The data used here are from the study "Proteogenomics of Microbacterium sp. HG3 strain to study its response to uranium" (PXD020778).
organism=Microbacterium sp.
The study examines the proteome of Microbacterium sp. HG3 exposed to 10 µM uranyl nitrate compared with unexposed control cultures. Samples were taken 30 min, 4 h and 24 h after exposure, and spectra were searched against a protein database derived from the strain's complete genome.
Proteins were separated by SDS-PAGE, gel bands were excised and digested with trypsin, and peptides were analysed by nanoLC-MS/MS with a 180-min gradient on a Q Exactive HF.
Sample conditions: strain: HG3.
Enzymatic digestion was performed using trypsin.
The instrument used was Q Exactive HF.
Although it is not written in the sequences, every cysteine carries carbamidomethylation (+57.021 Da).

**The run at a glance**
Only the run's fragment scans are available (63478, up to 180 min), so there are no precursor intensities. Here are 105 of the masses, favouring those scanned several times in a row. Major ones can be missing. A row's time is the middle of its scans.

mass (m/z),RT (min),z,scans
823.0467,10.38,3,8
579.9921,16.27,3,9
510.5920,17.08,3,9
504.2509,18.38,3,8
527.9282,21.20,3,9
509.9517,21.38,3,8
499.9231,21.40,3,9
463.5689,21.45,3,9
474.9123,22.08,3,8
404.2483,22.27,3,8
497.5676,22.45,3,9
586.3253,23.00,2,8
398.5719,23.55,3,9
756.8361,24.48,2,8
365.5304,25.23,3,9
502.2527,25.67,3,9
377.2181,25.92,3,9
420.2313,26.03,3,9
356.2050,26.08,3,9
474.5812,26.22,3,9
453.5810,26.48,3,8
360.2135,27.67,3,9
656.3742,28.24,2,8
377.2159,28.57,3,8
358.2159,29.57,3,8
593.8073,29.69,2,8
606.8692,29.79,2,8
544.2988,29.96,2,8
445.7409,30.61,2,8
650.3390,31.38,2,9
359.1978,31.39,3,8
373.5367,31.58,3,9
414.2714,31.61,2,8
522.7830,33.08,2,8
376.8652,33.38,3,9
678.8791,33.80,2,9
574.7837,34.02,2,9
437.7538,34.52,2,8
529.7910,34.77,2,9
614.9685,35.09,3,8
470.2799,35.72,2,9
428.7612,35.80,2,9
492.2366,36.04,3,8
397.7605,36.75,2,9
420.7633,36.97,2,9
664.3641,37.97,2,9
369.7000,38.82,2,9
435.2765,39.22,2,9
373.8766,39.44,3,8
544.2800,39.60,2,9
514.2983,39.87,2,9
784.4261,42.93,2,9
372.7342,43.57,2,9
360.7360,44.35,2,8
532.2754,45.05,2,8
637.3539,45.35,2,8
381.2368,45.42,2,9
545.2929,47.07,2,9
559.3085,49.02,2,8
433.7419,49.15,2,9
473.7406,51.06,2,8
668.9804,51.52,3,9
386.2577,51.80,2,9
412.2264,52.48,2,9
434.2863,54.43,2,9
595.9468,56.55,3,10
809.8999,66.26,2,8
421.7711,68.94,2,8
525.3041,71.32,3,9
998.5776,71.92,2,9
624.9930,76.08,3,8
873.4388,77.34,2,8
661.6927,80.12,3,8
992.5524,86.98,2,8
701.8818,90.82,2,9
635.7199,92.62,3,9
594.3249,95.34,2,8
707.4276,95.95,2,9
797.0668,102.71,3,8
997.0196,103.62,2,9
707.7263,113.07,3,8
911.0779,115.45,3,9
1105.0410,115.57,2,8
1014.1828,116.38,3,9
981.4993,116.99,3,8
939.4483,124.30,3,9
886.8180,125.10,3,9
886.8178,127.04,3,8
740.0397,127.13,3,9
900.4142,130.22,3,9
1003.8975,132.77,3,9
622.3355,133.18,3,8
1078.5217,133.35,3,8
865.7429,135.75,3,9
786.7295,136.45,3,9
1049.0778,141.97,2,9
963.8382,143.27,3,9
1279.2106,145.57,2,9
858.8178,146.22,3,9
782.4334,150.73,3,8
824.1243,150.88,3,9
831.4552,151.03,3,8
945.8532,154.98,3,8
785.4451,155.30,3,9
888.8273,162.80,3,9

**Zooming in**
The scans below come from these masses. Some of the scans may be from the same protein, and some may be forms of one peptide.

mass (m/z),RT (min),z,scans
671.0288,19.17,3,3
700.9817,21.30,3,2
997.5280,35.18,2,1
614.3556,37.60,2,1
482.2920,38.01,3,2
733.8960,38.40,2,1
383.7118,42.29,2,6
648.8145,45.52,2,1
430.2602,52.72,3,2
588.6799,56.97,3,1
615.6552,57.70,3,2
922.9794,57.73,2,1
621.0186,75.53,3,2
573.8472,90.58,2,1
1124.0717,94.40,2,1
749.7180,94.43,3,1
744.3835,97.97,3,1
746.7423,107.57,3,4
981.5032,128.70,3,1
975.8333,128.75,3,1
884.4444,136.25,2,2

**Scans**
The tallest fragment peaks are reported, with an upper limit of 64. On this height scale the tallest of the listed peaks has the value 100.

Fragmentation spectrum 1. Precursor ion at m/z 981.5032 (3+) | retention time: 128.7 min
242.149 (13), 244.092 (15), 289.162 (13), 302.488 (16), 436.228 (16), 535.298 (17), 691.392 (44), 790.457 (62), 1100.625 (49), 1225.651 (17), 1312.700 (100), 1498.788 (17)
Candidate: GGEIQLTDALQVM(ox)AADPDGPGVVGVVFGGR selected as M+1 [fairly confident, 90%]
Ions assigned: y3 (289.162); y4 (436.228); y5 (535.298); y7 (691.392); y8 (790.457); y12 (1100.625); y14 (1312.700); y16 (1498.788); b3 (244.092); b12 (1225.651); int(IQ) (242.149)

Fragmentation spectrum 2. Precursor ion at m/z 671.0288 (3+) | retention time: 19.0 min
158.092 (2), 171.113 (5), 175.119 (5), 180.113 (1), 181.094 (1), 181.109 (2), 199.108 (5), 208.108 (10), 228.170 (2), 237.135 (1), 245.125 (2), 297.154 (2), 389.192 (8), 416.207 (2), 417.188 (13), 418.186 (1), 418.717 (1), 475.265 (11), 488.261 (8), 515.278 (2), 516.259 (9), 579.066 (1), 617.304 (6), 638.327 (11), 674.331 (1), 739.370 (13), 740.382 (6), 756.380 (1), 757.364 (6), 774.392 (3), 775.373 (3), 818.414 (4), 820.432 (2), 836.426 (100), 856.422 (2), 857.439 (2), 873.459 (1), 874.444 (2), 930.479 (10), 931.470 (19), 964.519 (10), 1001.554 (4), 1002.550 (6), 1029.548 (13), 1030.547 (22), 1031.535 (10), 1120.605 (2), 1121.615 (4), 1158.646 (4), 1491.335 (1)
Candidate: QPAHVTGTVGVKPTYGGVSR [fairly confident, 90%]
Ions assigned: y1 (175.119); y5 (475.265); y6 (638.327); y7 (739.370); y8 (836.426); y8++ (418.717); y9 (964.519); y11 (1120.605); b3 (297.154); y1-NH3 (158.092); y2-NH3 (245.125); y8-H2O (818.414); b2-H2O (208.108); b4-H2O (416.207); b4-NH3 (417.188); b5-H2O (515.278); b5-NH3 (516.259); b6-NH3 (617.304); b7-NH3 (674.331); b8-H2O (774.392); b8-NH3 (775.373); b9-H2O (873.459); b9-NH3 (874.444); b10-H2O (930.479); b10-NH3 (931.470); b11-H2O (1029.548); b11-NH3 (1030.547); b12-NH3 (1158.646); int(PT-CO) (171.113); int(PT) (199.108); int(VK) (228.170); int(HV) (237.135)

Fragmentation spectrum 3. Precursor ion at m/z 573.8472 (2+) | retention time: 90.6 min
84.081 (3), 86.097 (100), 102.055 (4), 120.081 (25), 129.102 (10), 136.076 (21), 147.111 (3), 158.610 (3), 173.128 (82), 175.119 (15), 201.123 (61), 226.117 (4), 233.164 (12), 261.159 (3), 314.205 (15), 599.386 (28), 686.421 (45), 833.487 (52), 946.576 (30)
Candidate: SLLFSPLTIR [leaning, 65%] / SILFSPLTIR [doubtful, 30%]
The sequence fits with Ile and with Leu.
Ions assigned for the first candidate: y1 (175.119); y5 (599.386); y6 (686.421); y7 (833.487); y8 (946.576); b2 (201.123); b3 (314.205); a2 (173.128); int(LF-CO) (233.164); int(LF) (261.159); imm(L/I) (86.097); imm(F) (120.081)

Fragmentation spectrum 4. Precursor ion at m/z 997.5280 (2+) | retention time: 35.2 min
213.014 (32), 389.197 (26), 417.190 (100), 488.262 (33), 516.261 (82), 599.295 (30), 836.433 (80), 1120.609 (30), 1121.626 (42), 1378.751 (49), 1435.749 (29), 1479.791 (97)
Candidate: (pyro)-QPAHVTGTVGVKPTYGGVSR [tentative, 60%]
Ions assigned: y8 (836.433); y11 (1120.609); b4 (417.190); b5 (516.261); b6-H2O (599.295); a5 (488.262)

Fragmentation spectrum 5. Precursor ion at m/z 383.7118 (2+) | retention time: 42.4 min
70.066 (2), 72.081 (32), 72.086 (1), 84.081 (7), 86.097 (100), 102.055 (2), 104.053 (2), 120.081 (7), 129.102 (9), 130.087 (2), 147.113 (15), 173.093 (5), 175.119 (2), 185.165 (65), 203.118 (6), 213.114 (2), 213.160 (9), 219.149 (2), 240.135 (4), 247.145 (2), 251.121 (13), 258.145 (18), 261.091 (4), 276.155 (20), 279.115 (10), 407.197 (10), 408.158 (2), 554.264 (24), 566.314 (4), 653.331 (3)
Candidate: no reliable match

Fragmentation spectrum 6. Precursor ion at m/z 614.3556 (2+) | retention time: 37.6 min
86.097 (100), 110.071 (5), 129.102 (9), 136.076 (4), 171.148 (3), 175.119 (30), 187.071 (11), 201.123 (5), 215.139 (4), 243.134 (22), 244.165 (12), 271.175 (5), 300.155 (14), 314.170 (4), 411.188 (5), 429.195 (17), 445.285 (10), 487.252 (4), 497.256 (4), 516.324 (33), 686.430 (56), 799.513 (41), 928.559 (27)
Candidate: ADIELAVAAAKR [confident, 99%]
Ions assigned: y1 (175.119); y4 (445.285); y5 (516.324); y7 (686.430); y8 (799.513); y9 (928.559); b2 (187.071); b3 (300.155); b4 (429.195); b4-H2O (411.188); int(IE-CO) (215.139); int(IE) (243.134); int(AAK) (271.175); int(ELA) (314.170); imm(L/I) (86.097)

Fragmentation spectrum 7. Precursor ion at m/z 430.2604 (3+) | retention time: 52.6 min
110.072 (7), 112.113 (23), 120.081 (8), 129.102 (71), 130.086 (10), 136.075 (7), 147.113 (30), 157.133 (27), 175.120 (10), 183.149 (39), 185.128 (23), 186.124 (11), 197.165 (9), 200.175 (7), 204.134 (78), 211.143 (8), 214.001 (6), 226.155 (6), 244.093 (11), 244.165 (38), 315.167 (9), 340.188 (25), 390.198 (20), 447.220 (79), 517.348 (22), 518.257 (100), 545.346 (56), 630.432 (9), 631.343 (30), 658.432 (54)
Candidate: KVFGIILAGGEGK [confident, 99%]
Ions assigned: y1 (147.113); y2 (204.134); y4 (390.198); y5 (447.220); y6 (518.257); y7 (631.343); b5 (545.346); b6 (658.432); y1-H2O (129.102); y1-NH3 (130.086); y2-H2O (186.124); y3-H2O (315.167); b2-NH3 (211.143); a2 (200.175); a5 (517.348); a6 (630.432); int(LA-CO) (157.133); int(LA) (185.128); int(GGE) (244.093); imm(F) (120.081)

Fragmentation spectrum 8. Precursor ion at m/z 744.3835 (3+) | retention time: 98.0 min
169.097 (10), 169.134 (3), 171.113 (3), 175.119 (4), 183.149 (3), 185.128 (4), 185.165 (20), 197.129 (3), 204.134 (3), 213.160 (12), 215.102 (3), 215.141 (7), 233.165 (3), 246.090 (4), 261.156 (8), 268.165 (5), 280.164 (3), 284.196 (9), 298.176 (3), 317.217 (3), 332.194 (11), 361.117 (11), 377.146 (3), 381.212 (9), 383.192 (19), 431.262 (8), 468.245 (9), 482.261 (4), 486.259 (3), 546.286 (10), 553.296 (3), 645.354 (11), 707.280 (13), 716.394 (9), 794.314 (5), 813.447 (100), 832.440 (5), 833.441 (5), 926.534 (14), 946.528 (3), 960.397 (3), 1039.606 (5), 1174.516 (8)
Candidate: MNDFAQSPSLTLLPAVDVAGGK [confident, 99%]
Ions assigned: y2 (204.134); y3 (261.156); y4 (332.194); y5 (431.262); y6 (546.286); y7 (645.354); y8 (716.394); y9 (813.447); y10 (926.534); y11 (1039.606); b2 (246.090); b3 (361.117); b6 (707.280); b7 (794.314); b9-H2O (960.397); b11-H2O (1174.516); int(PA) (169.097); int(AV) (171.113); int(LT-H2O) (197.129); int(VD) (215.102); int(LT) (215.141); int(PAV) (268.165); int(PSL-H2O) (280.164); int(PSL) (298.176); int(NDF) (377.146); int(PAVD) (383.192); int(PAVDV) (482.261); int(PAVDVA) (553.296)

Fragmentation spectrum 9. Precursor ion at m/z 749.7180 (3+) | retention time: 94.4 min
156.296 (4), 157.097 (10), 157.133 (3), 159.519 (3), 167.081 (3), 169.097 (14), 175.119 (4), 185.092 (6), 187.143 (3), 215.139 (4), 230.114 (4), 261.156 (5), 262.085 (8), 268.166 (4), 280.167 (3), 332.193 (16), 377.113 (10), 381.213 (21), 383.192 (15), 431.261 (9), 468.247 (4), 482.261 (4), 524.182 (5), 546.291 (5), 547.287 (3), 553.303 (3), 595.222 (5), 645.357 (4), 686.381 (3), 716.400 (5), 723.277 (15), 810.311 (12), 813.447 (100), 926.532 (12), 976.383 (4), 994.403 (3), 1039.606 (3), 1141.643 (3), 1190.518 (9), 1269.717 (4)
Against scan 8, the neutral mass is about 16.00 Da heavier. Shared peaks include scan 8's y4, y5, y6, y7, y8, y9, y10 and y11. Moved by the same mass: that scan's b2 to 262.085, b3 to 377.113, b6 to 723.277, b7 to 810.311.
Candidate: M(ox)NDFAQSPSLTLLPAVDVAGGK [confident, 99%]
Ions assigned: y3 (261.156); y4 (332.193); y5 (431.261); y6 (546.291); y7 (645.357); y8 (716.400); y9 (813.447); y10 (926.532); y11 (1039.606); b2 (262.085); b3 (377.113); b4 (524.182); b5 (595.222); b6 (723.277); b7 (810.311); b9 (994.403); b9-H2O (976.383); b11-H2O (1190.518); int(SP-CO) (157.097); int(SP-H2O) (167.081); int(PA) (169.097); int(SP) (185.092); int(LT-CO) (187.143); int(LT) (215.139); int(PAV) (268.166); int(PAVD) (383.192); int(PAVDV) (482.261); int(PAVDVA) (553.303)

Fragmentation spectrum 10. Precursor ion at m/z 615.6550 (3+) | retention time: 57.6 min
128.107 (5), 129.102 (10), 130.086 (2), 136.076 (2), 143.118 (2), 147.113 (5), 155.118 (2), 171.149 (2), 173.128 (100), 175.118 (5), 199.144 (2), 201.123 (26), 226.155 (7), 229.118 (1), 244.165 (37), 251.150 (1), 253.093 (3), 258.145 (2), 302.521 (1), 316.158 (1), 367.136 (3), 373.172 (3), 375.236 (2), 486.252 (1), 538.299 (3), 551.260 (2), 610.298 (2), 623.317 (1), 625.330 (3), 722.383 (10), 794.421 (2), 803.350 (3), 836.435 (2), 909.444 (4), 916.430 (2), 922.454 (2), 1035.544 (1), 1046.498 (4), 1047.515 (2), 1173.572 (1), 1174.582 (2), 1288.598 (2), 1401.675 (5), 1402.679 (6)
Candidate: TVLDSGLLHDAIGGHDPK [fairly confident, 90%]
Ions assigned: y1 (147.113); y2 (244.165); y6 (610.298); y8 (794.421); y9 (909.444); y10 (1046.498); b2 (201.123); y1-H2O (129.102); y1-NH3 (130.086); y2-H2O (226.155); a2 (173.128); int(LD) (229.118); int(LH) (251.150); int(HD) (253.093); int(SGL) (258.145); int(GGHD) (367.136); int(LDSG) (373.172)

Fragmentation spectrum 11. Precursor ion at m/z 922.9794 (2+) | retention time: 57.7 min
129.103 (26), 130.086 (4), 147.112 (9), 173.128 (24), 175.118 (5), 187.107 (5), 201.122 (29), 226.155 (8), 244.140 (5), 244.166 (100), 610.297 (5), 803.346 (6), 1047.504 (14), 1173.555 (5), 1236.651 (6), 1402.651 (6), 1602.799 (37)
Same neutral mass as scan 10, at another charge and at about the same time. Recurring here: scan 10's b2, y1, y2 and y6.
Candidate: TVLDSGLLHDAIGGHDPK [tentative, 60%]
Ions assigned: y1 (147.112); y2 (244.166); y6 (610.297); b2 (201.122); y1-H2O (129.103); y1-NH3 (130.086); y2-H2O (226.155); a2 (173.128)

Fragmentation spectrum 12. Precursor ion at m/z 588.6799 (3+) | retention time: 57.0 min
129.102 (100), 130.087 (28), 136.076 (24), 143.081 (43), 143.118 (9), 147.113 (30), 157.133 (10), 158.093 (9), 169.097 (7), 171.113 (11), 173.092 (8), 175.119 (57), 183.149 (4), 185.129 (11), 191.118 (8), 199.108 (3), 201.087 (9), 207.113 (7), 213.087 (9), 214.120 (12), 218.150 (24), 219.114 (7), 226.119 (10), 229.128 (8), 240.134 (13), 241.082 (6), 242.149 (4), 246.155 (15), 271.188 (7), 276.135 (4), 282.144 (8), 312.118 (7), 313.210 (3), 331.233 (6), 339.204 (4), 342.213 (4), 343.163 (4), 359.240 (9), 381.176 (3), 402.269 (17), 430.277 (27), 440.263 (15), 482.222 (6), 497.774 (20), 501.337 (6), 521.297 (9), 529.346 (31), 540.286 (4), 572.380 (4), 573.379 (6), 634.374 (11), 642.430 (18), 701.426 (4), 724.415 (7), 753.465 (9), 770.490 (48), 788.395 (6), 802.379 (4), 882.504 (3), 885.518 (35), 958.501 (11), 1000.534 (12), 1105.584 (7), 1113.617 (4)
Candidate: RRPQLLDDQLVALAR [confident, 99%]
Ions assigned: y1 (175.119); y2 (246.155); y3 (359.240); y4 (430.277); y5 (529.346); y6 (642.430); y7 (770.490); y8 (885.518); y9 (1000.534); y10 (1113.617); b2 (313.210); b7++ (440.263); b8++ (497.774); y1-NH3 (158.093); y2-NH3 (229.128); y3-NH3 (342.213); y7-NH3 (753.465); b4-NH3 (521.297); b5-NH3 (634.374); b9-NH3 (1105.584); int(VA-CO) (143.118); int(AL-CO) (157.133); int(VA) (171.113); int(AL) (185.129); int(PQ) (226.119); int(QL) (242.149); int(PQL) (339.204)

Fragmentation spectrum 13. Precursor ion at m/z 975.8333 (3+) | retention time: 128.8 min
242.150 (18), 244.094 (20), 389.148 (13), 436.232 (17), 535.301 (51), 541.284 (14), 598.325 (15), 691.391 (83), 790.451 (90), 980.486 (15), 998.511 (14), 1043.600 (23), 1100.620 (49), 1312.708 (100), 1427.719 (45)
Candidate: GGEIQLTDALQVMAADPDGPGVVGVVFGGR [fairly confident, 90%]
Ions assigned: y4 (436.232); y5 (535.301); y7 (691.391); y8 (790.451); y11 (1043.600); y12 (1100.620); y14 (1312.708); b3 (244.094); b6 (598.325); b10 (998.511); b14 (1427.719); int(IQ) (242.150); int(MAAD) (389.148)

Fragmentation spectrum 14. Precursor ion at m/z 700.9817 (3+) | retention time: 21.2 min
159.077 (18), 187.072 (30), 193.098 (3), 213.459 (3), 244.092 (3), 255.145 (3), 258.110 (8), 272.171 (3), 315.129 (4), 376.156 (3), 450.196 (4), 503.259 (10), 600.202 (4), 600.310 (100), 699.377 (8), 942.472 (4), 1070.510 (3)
Candidate: GEAGYYDM(ox)KQNEVPGSSPR [confident, 99%]
Ions assigned: y2 (272.171); y5 (503.259); y6 (600.310); y7 (699.377); y9 (942.472); y10 (1070.510); b2 (187.072); b3 (258.110); b4 (315.129); y2-NH3 (255.145); a2 (159.077); int(NE) (244.092)

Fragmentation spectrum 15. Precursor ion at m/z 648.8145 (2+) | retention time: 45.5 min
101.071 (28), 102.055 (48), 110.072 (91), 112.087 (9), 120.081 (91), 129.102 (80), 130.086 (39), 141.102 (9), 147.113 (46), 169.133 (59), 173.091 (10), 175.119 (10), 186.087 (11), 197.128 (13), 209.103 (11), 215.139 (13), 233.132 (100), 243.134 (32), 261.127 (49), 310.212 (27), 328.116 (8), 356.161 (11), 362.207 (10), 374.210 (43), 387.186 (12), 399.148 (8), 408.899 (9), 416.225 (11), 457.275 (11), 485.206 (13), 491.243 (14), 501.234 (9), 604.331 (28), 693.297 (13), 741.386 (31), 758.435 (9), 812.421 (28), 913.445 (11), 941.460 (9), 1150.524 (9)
Candidate: (pyro)-QMLEAHIESGAK [confident, 99%]
Ions assigned: y1 (147.113); y4 (362.207); y5 (491.243); y6 (604.331); y7 (741.386); y8 (812.421); y9 (941.460); b3 (356.161); b4 (485.206); b6 (693.297); b11 (1150.524); y1-H2O (129.102); y1-NH3 (130.086); int(IESG) (387.186); imm(Q) (101.071); imm(E) (102.055); imm(H) (110.072)

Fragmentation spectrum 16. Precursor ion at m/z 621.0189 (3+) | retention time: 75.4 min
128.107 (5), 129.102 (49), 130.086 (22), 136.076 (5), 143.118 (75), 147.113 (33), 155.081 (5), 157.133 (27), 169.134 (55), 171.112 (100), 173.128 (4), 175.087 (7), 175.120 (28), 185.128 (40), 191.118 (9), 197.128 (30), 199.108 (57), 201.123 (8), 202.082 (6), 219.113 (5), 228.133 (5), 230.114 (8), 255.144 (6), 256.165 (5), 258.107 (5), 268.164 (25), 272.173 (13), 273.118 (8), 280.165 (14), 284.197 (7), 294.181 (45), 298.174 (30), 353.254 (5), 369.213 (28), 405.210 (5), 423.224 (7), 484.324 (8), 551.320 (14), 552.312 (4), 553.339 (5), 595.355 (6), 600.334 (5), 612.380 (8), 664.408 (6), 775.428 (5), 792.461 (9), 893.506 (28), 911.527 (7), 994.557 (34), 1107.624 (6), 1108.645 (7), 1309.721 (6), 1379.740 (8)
Candidate: TPVALASNLTTQLKEFK [confident, 99%]
Ions assigned: y1 (147.113); y2 (294.181); y3 (423.224); y4 (551.320); y5 (664.408); y6 (792.461); y7 (893.506); y8 (994.557); y12 (1379.740); b2 (199.108); b3 (298.174); b4 (369.213); b6 (553.339); y1-H2O (129.102); y1-NH3 (130.086); y3-H2O (405.210); y6-NH3 (775.428); b3-H2O (280.165); a2 (171.112); int(AL-CO) (157.133); int(PV-CO) (169.134); int(AL) (185.128); int(PV) (197.128); int(SN) (202.082); int(NL) (228.133); int(TQ) (230.114); int(ALA) (256.165); int(PVA) (268.164); int(ASN) (273.118); int(VAL) (284.197)

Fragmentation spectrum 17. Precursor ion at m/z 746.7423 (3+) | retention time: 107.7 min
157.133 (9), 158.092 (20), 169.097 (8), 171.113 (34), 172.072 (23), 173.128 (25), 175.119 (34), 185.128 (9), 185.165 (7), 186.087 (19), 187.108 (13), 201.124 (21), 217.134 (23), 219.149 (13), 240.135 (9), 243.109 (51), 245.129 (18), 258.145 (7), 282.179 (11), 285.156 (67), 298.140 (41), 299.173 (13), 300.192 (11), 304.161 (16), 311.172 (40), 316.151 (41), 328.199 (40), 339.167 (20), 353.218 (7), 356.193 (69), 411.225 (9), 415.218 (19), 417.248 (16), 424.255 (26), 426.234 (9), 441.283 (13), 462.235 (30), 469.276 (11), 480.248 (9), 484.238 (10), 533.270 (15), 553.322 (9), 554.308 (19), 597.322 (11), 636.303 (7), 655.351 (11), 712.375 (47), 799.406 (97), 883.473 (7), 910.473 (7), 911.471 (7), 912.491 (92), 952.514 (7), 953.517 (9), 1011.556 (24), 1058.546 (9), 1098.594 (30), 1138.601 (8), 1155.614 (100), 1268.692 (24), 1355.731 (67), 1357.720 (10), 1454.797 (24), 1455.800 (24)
Candidate: IGNAIDSIVSLGSVLSGTHLER [confident, 99%]
Ions assigned: y1 (175.119); y2 (304.161); y3 (417.248); y4 (554.308); y5 (655.351); y6 (712.375); y7 (799.406); y8 (912.491); y9 (1011.556); y10 (1098.594); y11 (1155.614); y12 (1268.692); y13 (1355.731); y14 (1454.797); b2 (171.113); b3 (285.156); b4 (356.193); b5 (469.276); y1-NH3 (158.092); b4-NH3 (339.167); b10-H2O (952.514); a4 (328.199); a5 (441.283); int(AI-CO) (157.133); int(VS-H2O) (169.097); int(GN) (172.072); int(SI-CO) (173.128); int(AI) (185.128); int(NA) (186.087); int(VS) (187.108); int(SI) (201.124); int(SLG-H2O) (240.135); int(GNA) (243.109); int(SLG) (258.145); int(SIV-H2O) (282.179); int(IDS-H2O) (298.140); int(NAI) (299.173); int(SIV) (300.192); int(IDS) (316.151); int(DSIV) (415.218); y14 iso1 (1455.800)

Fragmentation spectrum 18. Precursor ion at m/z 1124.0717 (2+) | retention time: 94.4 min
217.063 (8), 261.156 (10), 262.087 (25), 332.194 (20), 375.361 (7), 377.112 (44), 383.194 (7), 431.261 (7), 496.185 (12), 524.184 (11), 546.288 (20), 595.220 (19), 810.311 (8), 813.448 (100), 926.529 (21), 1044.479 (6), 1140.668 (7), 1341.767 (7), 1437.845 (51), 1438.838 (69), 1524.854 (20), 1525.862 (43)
Same neutral mass as scan 9, in a different charge state and at about the same time. Shared peaks include scan 9's b5, b7, y3, y4, y5, y6, y9 and y10.
Candidate: M(ox)NDFAQSPSLTLLPAVDVAGGK [confident, 99%]
Ions assigned: y3 (261.156); y4 (332.194); y5 (431.261); y6 (546.288); y9 (813.448); y10 (926.529); y12 (1140.668); y15 (1437.845); y16 (1524.854); b2 (262.087); b3 (377.112); b4 (524.184); b5 (595.220); b7 (810.311); a4 (496.185); int(PAVD) (383.194); y15 iso1 (1438.838)

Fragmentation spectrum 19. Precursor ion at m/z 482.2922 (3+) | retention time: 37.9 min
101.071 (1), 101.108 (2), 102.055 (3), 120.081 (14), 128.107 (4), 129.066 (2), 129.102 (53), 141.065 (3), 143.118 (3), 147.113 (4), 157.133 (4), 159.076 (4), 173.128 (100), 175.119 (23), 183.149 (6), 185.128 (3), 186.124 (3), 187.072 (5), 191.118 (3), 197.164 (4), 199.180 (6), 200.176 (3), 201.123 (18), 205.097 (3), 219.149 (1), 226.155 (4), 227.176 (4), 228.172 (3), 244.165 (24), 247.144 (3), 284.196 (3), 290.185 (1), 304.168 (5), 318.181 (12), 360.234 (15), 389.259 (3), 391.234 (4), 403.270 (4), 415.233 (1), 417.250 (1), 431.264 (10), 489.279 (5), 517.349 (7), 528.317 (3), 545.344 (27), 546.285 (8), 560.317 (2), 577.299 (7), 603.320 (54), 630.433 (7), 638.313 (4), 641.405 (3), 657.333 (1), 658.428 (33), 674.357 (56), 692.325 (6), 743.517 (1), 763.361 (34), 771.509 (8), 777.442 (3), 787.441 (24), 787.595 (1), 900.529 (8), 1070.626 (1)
Compared with scan 7, this peptide measures about 156.10 Da heavier. The peaks in common include that scan's b5 and b6. Shifted by that mass: scan 7's y2 to 360.234 (y3 here), y5 to 603.320 (y6 here), y6 to 674.357 (y7 here), y7 to 787.441 (y8 here).
Candidate: KVFGIILAGGEGKR [confident, 99%]
Ions assigned: y1 (175.119); y3 (360.234); y4 (489.279); y6 (603.320); y7 (674.357); y8 (787.441); y9 (900.529); y11 (1070.626); b2 (228.172); b5 (545.344); b6 (658.428); b7 (771.509); y7-NH3 (657.333); b4-NH3 (415.233); b5-NH3 (528.317); b6-NH3 (641.405); a1 (101.108); a2 (200.176); a5 (517.349); a6 (630.433); a7 (743.517); int(AG-CO) (101.071); int(AG) (129.066); int(LA-CO) (157.133); int(GE-CO) (159.076); int(LA) (185.128); int(GK) (186.124); int(GE) (187.072); int(II-CO) (199.180); int(FG) (205.097); int(VF-CO) (219.149); int(II) (227.176); int(VF) (247.144); int(GII) (284.196); int(FGI) (318.181); int(VFGI) (417.250); int(FGII) (431.264); imm(E) (102.055); imm(F) (120.081)
Probably mixed in: SIADGEFPK (2+, m/z 482.24): y1 (147.113); b2 (201.123); y2 (244.165); y3 (391.234); y5 (577.299); y6 (692.325); y7 (763.361)

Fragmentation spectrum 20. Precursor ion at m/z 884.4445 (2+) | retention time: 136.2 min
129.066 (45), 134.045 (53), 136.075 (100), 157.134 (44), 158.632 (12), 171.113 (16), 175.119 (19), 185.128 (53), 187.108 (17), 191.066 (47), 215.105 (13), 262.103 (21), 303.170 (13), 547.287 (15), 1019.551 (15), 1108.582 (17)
Candidate: ALYAGAFTLAEALDVAGD [fairly confident, 90%]
Ions assigned: y1 (134.045); y2 (191.066); y3 (262.103); b2 (185.128); b6 (547.287); a2 (157.134); int(AG) (129.066); int(VA) (171.113); int(DV-CO) (187.108); int(DV) (215.105); imm(Y) (136.075)

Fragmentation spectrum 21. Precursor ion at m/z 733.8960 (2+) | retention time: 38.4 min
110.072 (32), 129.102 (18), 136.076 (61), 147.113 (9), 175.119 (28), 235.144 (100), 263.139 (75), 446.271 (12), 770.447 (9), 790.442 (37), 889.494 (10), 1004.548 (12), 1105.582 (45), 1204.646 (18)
Candidate: YVVTDVTKDGTLR [confident, 99%]
Ions assigned: y1 (175.119); y4 (446.271); y7 (790.442); y8 (889.494); y9 (1004.548); y10 (1105.582); y11 (1204.646); b2 (263.139); a2 (235.144); imm(Y) (136.076)

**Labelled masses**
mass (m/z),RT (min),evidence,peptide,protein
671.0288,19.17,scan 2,QPAHVTGTVGVKPTYGGVSR,gatA
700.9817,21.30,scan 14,GEAGYYDM(ox)KQNEVPGSSPR,glgC
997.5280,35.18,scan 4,(pyro)-QPAHVTGTVGVKPTYGGVSR (uncertain),"gatA, if the peptide is right"
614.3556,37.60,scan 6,ADIELAVAAAKR,-
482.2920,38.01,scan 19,KVFGIILAGGEGKR,glgC
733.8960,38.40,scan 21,YVVTDVTKDGTLR,hisA
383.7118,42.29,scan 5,unknown,-
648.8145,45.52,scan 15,(pyro)-QMLEAHIESGAK,glgC
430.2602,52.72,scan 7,KVFGIILAGGEGK,glgC
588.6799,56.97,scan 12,RRPQLLDDQLVALAR,-
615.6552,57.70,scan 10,TVLDSGLLHDAIGGHDPK,gatA
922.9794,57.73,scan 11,TVLDSGLLHDAIGGHDPK (uncertain),"gatA, if the peptide is right"
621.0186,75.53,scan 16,TPVALASNLTTQLKEFK,-
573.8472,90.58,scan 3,SLLFSPLTIR (I or L uncertain),-
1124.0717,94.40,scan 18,M(ox)NDFAQSPSLTLLPAVDVAGGK,hisA
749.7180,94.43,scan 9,M(ox)NDFAQSPSLTLLPAVDVAGGK,hisA
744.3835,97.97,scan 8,MNDFAQSPSLTLLPAVDVAGGK,hisA
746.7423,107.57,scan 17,IGNAIDSIVSLGSVLSGTHLER,glgC
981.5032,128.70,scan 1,GGEIQLTDALQVM(ox)AADPDGPGVVGVVFGGR selected as M+1,-
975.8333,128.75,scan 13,GGEIQLTDALQVMAADPDGPGVVGVVFGGR,-
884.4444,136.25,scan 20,ALYAGAFTLAEALDVAGD,hisA

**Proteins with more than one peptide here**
- Scans 2 and 10: 2 peptides of Glutamyl-tRNA(Gln) amidotransferase subunit A (gatA, A0AAD3X4W2, Microbacterium maritypicum). These scans cover residues 181-200 and 219-236 of its 505 residues. Scans 4 and 11 may belong here too.
- Scans 7, 14, 15, 17 and 19: 5 peptides of Glucose-1-phosphate adenylyltransferase (glgC, A0ACD4BAA2, Microbacterium maritypicum). These scans cover residues 6-19, 136-147, 238-256 and 313-334 of its 413 residues.
- Scans 8, 9, 18, 20 and 21: 3 peptides of 1-(5-phosphoribosyl)-5-[(5-phosphoribosylamino)methylideneamino] imidazole-4-carboxamide isomerase (hisA, A0A4Y4B3E9, Microbacterium maritypicum). These scans cover residues 1-22, 170-182 and 231-248 of its 248 residues.